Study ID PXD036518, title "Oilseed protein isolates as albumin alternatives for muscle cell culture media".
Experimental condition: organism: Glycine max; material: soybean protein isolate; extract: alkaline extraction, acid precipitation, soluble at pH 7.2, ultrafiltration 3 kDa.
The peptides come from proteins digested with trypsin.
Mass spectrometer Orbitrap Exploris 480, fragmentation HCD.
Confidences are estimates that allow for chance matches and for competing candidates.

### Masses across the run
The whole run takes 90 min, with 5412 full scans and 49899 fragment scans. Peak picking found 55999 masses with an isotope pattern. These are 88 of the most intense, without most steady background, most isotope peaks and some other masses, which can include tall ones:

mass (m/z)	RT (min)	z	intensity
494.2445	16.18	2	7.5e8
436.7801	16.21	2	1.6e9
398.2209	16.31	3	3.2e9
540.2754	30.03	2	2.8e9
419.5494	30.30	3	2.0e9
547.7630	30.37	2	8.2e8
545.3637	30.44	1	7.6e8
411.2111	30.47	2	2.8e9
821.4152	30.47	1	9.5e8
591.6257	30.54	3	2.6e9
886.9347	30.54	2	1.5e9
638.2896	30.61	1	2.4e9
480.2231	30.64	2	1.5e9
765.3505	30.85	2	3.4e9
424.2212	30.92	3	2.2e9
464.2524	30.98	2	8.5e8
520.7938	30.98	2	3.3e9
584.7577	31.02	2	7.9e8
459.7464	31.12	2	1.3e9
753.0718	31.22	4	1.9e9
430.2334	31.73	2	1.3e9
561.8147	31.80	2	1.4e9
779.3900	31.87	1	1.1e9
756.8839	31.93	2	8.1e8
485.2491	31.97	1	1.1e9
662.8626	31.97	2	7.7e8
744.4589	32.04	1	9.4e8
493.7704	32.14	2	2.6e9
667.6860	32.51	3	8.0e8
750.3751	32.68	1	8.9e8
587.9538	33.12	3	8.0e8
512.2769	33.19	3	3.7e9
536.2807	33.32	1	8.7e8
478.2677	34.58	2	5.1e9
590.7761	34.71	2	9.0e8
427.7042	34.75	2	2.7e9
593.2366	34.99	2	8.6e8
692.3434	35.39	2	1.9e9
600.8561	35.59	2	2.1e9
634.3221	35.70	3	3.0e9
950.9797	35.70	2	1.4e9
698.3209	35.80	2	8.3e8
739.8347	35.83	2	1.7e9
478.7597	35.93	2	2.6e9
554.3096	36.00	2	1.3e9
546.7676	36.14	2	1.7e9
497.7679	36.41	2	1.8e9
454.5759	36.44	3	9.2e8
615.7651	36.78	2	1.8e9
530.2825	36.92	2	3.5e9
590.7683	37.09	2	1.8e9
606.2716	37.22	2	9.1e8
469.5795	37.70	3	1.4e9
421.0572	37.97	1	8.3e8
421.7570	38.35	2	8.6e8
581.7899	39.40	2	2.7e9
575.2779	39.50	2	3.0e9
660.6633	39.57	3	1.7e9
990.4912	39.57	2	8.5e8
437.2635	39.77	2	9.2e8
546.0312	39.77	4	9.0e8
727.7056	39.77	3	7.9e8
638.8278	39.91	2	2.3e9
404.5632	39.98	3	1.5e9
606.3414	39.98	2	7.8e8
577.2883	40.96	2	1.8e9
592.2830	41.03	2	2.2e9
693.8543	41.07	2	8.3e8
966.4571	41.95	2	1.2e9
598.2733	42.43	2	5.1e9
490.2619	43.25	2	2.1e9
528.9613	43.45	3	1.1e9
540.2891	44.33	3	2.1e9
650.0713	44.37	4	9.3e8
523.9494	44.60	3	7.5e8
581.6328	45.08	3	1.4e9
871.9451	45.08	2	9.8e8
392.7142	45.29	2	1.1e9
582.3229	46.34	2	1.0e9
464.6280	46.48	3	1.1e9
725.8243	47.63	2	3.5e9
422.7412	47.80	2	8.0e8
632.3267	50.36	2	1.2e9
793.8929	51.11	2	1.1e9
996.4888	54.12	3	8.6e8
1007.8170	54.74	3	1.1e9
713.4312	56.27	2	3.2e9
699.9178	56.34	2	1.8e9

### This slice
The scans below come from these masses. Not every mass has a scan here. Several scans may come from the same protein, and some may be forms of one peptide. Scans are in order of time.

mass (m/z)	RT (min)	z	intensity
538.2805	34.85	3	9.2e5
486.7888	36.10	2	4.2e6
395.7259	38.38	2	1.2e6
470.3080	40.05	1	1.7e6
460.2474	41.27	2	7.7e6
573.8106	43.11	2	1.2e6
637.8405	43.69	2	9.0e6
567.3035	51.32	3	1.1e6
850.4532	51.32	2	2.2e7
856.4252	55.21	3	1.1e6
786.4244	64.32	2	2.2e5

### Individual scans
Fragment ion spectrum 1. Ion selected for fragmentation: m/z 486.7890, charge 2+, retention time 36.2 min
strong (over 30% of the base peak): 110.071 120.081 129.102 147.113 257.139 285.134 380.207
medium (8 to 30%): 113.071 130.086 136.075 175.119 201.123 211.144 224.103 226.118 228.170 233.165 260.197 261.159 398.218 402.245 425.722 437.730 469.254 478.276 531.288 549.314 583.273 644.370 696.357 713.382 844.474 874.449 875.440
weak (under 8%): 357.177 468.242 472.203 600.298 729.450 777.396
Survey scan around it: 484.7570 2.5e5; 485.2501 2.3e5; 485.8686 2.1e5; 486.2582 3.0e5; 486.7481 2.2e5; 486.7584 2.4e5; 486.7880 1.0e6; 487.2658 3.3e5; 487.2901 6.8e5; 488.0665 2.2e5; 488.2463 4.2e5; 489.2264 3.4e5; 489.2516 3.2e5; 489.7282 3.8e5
Peak annotations:
- y1 +K, 147.113
- y2 +I, 260.197
- y6, 729.450
- y7 +D, 844.474
- b5, 600.298
- b6 +L, 713.382
- y1-H2O, 129.102
- y1-NH3, 130.086
- b2-H2O, 226.118
- b4-H2O, 468.242
- b5-NH3, 583.273
- b6-NH3, 696.357
- prec-NH3^2+, 478.276
- IEN internal, 357.177
- DIEN internal, 472.203
Possible identities:
#1 KDIENLIK (0.99)

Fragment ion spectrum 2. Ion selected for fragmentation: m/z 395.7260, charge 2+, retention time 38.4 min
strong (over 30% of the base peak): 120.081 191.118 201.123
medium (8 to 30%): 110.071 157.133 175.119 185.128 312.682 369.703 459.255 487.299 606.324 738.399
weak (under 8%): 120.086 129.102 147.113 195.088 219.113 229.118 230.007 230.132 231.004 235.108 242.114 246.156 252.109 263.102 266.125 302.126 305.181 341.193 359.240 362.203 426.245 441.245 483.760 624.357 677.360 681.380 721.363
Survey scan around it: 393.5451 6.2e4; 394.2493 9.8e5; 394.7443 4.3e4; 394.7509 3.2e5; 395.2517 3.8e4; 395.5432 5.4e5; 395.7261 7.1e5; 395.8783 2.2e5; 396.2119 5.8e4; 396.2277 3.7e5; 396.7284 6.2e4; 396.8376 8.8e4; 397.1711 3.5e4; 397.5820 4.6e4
Peak annotations:
- y1 +K, 147.113
- y3 +SA, 305.181
- y4 +G, 362.203
- y5 +P, 459.255
- y5^2+, 230.132
- y6 +F, 606.324
- y7 +A, 677.360
- b2 +LA, 185.128
- y1-H2O, 129.102
- y2-NH3, 201.123
- y5-H2O, 441.245
- a2, 157.133
- AF-CO internal, 191.118
- AF internal, 219.113
- PGS internal, 242.114
- imm F, 120.081
Possible identities:
#1 LAFPGSAK (0.99)

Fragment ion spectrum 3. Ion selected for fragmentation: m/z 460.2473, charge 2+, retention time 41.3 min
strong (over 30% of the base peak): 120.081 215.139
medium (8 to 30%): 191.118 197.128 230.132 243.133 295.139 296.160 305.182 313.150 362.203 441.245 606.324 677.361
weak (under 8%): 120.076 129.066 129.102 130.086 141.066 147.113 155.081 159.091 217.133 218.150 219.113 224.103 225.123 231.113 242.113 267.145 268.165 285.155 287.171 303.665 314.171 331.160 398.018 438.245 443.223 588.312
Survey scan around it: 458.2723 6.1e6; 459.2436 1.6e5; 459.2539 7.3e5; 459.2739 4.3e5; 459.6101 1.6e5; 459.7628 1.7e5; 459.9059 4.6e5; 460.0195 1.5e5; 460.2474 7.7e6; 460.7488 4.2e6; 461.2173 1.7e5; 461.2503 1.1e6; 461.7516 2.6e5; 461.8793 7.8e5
Compared with scan 2, the neutral mass is about 129.04 Da heavier. The peaks in common include scan 2's y1, y3, y4, y5^2+, y6 and y7. Moved by the same mass: that scan's b2 to 314.171 (b3 here).
Peak annotations:
- y1 +K, 147.113
- y2 +A, 218.150
- y3 +S, 305.182
- y4 +G, 362.203
- y5^2+ +P, 230.132
- y6 +F, 606.324
- y6^2+, 303.665
- y7 +A, 677.361
- b2 +EL, 243.133
- b3 +A, 314.171
- y1-H2O, 129.102
- y1-NH3, 130.086
- y3-H2O, 287.171
- y5-H2O, 441.245
- y6-H2O, 588.312
- b2-H2O, 225.123
- b3-H2O, 296.160
- b4-H2O, 443.223
- a2, 215.139
- PG internal, 155.081
- AF-CO internal, 191.118
- AF internal, 219.113
- PGS-H2O internal, 224.103
- PGS internal, 242.113
- PGSA internal, 313.150
- imm F, 120.081
Possible identities:
#1 ELAFPGSAK (0.99)

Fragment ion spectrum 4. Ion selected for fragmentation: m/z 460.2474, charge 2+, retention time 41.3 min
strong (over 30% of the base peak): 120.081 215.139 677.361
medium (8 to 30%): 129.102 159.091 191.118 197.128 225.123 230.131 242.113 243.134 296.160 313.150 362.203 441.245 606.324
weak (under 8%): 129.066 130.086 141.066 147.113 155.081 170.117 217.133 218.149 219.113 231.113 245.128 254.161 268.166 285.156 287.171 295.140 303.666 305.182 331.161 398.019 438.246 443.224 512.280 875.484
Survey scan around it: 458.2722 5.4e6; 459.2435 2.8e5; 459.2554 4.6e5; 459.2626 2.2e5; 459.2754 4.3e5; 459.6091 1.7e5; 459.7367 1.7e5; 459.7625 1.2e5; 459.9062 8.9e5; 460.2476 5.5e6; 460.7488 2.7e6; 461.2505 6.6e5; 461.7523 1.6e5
Same precursor as scan 3 and at about the same time. Shared peaks include that scan's y1, y2, y3, y4, y5^2+, y6, y6^2+ and y7.
Peak annotations:
- y1 +K, 147.113
- y2 +A, 218.149
- y3 +S, 305.182
- y4 +G, 362.203
- y5^2+ +P, 230.131
- y6 +F, 606.324
- y6^2+, 303.666
- y7 +A, 677.361
- b2 +EL, 243.134
- y1-H2O, 129.102
- y1-NH3, 130.086
- y3-H2O, 287.171
- y5-H2O, 441.245
- b2-H2O, 225.123
- b3-H2O, 296.160
- b4-H2O, 443.224
- a2, 215.139
- PG internal, 155.081
- AF-CO internal, 191.118
- FP-CO internal, 217.133
- AF internal, 219.113
- PGS internal, 242.113
- FP internal, 245.128
- PGSA internal, 313.150
- imm F, 120.081
Possible identities:
#1 ELAFPGSAK (0.99)

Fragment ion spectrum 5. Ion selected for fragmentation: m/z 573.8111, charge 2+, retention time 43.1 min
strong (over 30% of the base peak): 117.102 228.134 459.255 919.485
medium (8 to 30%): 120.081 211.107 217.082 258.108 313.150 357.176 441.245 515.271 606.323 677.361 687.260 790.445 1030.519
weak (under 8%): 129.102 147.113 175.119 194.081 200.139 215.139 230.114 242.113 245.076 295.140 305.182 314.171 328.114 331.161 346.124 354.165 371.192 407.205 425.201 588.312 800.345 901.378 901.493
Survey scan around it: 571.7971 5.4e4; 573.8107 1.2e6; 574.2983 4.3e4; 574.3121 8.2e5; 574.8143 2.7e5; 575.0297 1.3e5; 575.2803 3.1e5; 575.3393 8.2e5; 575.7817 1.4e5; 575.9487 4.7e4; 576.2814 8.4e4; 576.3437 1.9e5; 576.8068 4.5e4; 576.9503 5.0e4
Relative to scan 4, the neutral mass is about 227.13 Da heavier. Shared peaks include scan 4's y1, y3, y6 and y7.
Peak annotations:
- y1 +K, 147.113
- y3 +SA, 305.182
- y5 +PG, 459.255
- y6 +F, 606.323
- y7 +A, 677.361
- y8 +L, 790.445
- y9 +E, 919.485
- b2 +VQ, 228.134
- b3 +E, 357.176
- y1-H2O, 129.102
- y5-H2O, 441.245
- y6-H2O, 588.312
- y10-NH3, 1030.519
- y10-H2O^2+, 515.271
- b2-NH3, 211.107
- a2, 200.139
- QE-CO internal, 230.114
- PGS internal, 242.113
- QE internal, 258.108
- PGSA internal, 313.150
- ELA internal, 314.171
- QEL internal, 371.192
- imm F, 120.081
Possible identities:
#1 VQELAFPGSAK (0.99)

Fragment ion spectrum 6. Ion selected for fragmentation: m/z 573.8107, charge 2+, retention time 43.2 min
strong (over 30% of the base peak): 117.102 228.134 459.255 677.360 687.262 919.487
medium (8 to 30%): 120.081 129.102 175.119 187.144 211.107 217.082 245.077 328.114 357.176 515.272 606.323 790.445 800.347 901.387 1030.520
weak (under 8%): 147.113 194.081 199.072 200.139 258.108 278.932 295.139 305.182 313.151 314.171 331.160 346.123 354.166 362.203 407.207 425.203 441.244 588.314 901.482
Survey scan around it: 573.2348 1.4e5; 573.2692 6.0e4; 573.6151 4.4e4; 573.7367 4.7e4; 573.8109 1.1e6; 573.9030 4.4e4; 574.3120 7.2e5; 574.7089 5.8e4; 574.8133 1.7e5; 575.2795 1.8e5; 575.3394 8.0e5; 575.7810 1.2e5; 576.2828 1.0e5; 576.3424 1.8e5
Same precursor as scan 5 and at about the same time. Recurring here: that scan's b3, y1, y3, y5, y6, y7, y8 and y9.
Peak annotations:
- y1 +K, 147.113
- y3 +SA, 305.182
- y4 +G, 362.203
- y5 +P, 459.255
- y6 +F, 606.323
- y7 +A, 677.360
- y8 +L, 790.445
- y9 +E, 919.487
- b2 +VQ, 228.134
- b3 +E, 357.176
- y1-H2O, 129.102
- y5-H2O, 441.244
- y6-H2O, 588.314
- y9-H2O, 901.482
- y10-NH3, 1030.520
- y10-H2O^2+, 515.272
- b2-NH3, 211.107
- a2, 200.139
- QE internal, 258.108
- PGSA internal, 313.151
- ELA internal, 314.171
- imm F, 120.081
Possible identities:
#1 VQELAFPGSAK (0.99)

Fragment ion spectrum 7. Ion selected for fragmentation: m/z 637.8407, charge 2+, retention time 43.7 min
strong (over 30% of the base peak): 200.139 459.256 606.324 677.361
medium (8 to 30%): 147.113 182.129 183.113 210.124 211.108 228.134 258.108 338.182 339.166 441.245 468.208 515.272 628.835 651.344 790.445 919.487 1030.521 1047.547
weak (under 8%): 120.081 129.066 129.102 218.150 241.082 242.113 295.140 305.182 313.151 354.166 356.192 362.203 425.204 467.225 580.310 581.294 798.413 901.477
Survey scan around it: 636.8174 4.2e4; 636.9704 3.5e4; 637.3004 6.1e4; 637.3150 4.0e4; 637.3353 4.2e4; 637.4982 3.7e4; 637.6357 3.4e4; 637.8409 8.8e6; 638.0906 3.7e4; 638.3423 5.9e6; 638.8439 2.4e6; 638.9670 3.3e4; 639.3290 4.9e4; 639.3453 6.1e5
Against scan 5, the neutral mass is about 128.06 Da heavier. Recurring here: scan 5's y1, y3, y5, y6, y7, y8 and y9. Shifted by that mass: scan 5's b2 to 356.192 (b3 here).
Peak annotations:
- y1 +K, 147.113
- y2 +A, 218.150
- y3 +S, 305.182
- y4 +G, 362.203
- y5 +P, 459.256
- y6 +F, 606.324
- y7 +A, 677.361
- y8 +L, 790.445
- y9 +E, 919.487
- y10 +Q, 1047.547
- b2 +QV, 228.134
- b3 +Q, 356.192
- y1-H2O, 129.102
- y5-H2O, 441.245
- y9-H2O, 901.477
- y10-NH3, 1030.521
- y10-H2O^2+, 515.272
- b2-H2O, 210.124
- b2-NH3, 211.108
- b3-H2O, 338.182
- b3-NH3, 339.166
- b4-H2O, 467.225
- b4-NH3, 468.208
- b5-H2O, 580.310
- b5-NH3, 581.294
- b6-H2O, 651.344
- b7-H2O, 798.413
- a2, 200.139
- prec-H2O^2+, 628.835
- PGS internal, 242.113
- QE internal, 258.108
- PGSA internal, 313.151
- imm F, 120.081
Possible identities:
#1 QVQELAFPGSAK (0.99)

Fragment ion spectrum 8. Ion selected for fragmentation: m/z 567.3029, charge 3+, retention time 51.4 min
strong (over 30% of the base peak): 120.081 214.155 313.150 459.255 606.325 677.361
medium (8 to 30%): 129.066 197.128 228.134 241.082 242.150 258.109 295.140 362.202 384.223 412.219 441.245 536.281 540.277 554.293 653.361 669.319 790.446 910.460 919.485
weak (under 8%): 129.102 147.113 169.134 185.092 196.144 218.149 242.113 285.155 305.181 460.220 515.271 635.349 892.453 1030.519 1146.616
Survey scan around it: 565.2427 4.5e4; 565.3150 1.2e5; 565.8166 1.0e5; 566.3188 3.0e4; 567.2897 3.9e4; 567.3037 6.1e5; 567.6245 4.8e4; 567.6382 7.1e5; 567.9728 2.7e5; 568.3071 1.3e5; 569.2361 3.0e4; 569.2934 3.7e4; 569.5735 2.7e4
Compared with scan 7, the neutral mass is about 425.22 Da heavier. Recurring here: scan 7's y2, y3, y4, y5, y6, y7, y8 and y9. Shifted by that mass: scan 7's b2 to 653.361 (b6 here).
Peak annotations:
- y1 +K, 147.113
- y2 +A, 218.149
- y3 +S, 305.181
- y4 +G, 362.202
- y5 +P, 459.255
- y6 +F, 606.325
- y7 +A, 677.361
- y8 +L, 790.446
- y9 +E, 919.485
- y11 +VQ, 1146.616
- b2 +QI, 242.150
- b5 +PSQ, 554.293
- b6 +V, 653.361
- b8 +QE, 910.460
- y1-H2O, 129.102
- y5-H2O, 441.245
- y10-NH3, 1030.519
- y10-H2O^2+, 515.271
- b5-H2O, 536.281
- b6-H2O, 635.349
- b8-H2O, 892.453
- a2, 214.155
- PS internal, 185.092
- QV internal, 228.134
- PGS internal, 242.113
- QE internal, 258.109
- PSQ-H2O internal, 295.140
- PSQ internal, 313.150
- PSQV internal, 412.219
- PSQVQ internal, 540.277
- PSQVQE internal, 669.319
- imm F, 120.081
Possible identities:
#1 QIPSQVQELAFPGSAK (0.99)

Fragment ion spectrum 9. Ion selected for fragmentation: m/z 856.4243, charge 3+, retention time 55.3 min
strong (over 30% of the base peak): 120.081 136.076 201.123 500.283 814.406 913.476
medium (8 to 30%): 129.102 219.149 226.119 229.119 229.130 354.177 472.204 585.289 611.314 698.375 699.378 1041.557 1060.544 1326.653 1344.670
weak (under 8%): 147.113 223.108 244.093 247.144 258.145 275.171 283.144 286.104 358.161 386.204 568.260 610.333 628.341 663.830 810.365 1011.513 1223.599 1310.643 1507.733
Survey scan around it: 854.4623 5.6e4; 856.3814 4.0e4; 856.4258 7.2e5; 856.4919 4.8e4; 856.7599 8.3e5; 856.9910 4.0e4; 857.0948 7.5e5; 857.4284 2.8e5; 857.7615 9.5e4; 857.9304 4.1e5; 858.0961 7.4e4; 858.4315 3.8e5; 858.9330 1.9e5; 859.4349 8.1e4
Peak annotations:
- y1 +K, 147.113
- y2 +Q, 275.171
- y4 +PQ, 500.283
- y5 +Q, 628.341
- y6 +A, 699.378
- y7 +D, 814.406
- y8 +V, 913.476
- y9 +F, 1060.544
- y10 +Y, 1223.599
- y11 +S, 1310.643
- b2 +DI, 229.119
- b3 +E, 358.161
- b4 +N, 472.204
- b5 +L, 585.289
- b6 +I, 698.375
- b9 +KSQ, 1041.557
- b12 +SES, 1344.670
- b13 +Y, 1507.733
- y1-H2O, 129.102
- y2-NH3, 258.145
- y3-NH3, 386.204
- y5-NH3, 611.314
- b5-NH3, 568.260
- b12-H2O, 1326.653
- b12-H2O^2+, 663.830
- a2, 201.123
- FV-CO internal, 219.149
- QP internal, 226.119
- EN internal, 244.093
- FV internal, 247.144
- QPQ internal, 354.177
- imm F, 120.081
- imm Y, 136.076
Possible identities:
#1 DIENLIKSQSESYFVDAQPQQK (0.99)

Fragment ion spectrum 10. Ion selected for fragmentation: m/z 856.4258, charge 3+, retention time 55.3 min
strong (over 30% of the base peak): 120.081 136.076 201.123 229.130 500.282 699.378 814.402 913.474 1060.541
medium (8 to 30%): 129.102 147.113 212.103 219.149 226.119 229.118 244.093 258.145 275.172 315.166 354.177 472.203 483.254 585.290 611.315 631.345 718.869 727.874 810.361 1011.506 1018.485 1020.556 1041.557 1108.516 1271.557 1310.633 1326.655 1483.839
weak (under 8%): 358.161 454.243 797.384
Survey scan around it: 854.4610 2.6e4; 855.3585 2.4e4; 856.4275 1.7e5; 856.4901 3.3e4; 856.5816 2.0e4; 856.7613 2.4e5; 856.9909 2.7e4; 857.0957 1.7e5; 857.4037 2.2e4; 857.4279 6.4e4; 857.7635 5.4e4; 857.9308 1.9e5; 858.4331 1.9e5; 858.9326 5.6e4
Same precursor as scan 9 and at about the same time. Shared peaks include that scan's y1, y2, y4, y6, y7, y8, y9 and y11.
Peak annotations:
- y1 +K, 147.113
- y2 +Q, 275.172
- y4 +PQ, 500.282
- y6 +AQ, 699.378
- y7 +D, 814.402
- y8 +V, 913.474
- y9 +F, 1060.541
- y11 +SY, 1310.633
- b2 +DI, 229.118
- b3 +E, 358.161
- b4 +N, 472.203
- b5 +L, 585.290
- b9, 1041.557
- y1-H2O, 129.102
- y2-NH3, 258.145
- y4-NH3, 483.254
- y5-NH3, 611.315
- y7-NH3, 797.384
- b12-H2O, 1326.655
- a2, 201.123
- QP internal, 226.119
- EN internal, 244.093
- QPQ internal, 354.177
- imm F, 120.081
- imm Y, 136.076
Possible identities:
#1 DIENLIKSQSESYFVDAQPQQK (0.99)

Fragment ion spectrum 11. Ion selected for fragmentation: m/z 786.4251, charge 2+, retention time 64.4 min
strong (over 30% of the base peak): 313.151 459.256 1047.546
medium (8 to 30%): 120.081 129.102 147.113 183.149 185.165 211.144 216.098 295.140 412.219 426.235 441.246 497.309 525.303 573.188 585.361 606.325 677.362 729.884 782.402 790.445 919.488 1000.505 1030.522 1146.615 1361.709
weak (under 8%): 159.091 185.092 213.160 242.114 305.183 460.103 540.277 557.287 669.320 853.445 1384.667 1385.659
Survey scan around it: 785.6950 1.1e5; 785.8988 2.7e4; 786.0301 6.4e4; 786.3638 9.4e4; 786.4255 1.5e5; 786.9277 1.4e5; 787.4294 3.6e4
Relative to scan 8, this peptide measures about 128.05 Da lighter. The peaks in common include scan 8's y1, y3, y5, y6, y7, y8, y9 and y11. Moved by the same mass: that scan's b5 to 426.235 (b4 here), b6 to 525.303 (b5 here), b8 to 782.402 (b7 here).
Peak annotations:
- y1 +K, 147.113
- y3 +SA, 305.183
- y5 +PG, 459.256
- y6 +F, 606.325
- y7 +A, 677.362
- y8 +L, 790.445
- y9 +E, 919.488
- y10 +Q, 1047.546
- y11 +V, 1146.615
- y13 +SQ, 1361.709
- y14^2+ +P, 729.884
- b2 +IP, 211.144
- b4 +SQ, 426.235
- b5 +V, 525.303
- b7 +QE, 782.402
- y1-H2O, 129.102
- y5-H2O, 441.246
- y10-NH3, 1030.522
- a2, 183.149
- a5, 497.309
- PS internal, 185.092
- SQ internal, 216.098
- PGS internal, 242.114
- PSQ-H2O internal, 295.140
- PSQ internal, 313.151
- PSQV internal, 412.219
- PSQVQ internal, 540.277
- PSQVQE internal, 669.320
- imm F, 120.081
Possible identities:
#1 IPSQVQELAFPGSAK (0.99)

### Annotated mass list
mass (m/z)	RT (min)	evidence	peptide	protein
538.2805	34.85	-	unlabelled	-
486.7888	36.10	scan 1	KDIENLIK	CG-1
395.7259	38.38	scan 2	LAFPGSAK	CG-1
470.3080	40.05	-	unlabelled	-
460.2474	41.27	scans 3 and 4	ELAFPGSAK	CG-1
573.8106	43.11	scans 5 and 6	VQELAFPGSAK	CG-1
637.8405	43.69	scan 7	QVQELAFPGSAK	CG-1
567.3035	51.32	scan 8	QIPSQVQELAFPGSAK	CG-1
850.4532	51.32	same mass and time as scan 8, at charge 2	QIPSQVQELAFPGSAK	CG-1
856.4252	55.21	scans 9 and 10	DIENLIKSQSESYFVDAQPQQK	CG-1
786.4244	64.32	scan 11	IPSQVQELAFPGSAK	CG-1

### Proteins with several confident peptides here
- Scans 1, 2, 3, 4, 5, 6, 7, 8, 9, 10 and 11: 8 peptides of Beta-conglycinin alpha' subunit (CG-1, P11827). These scans cover residues 565-602 of its 621 residues.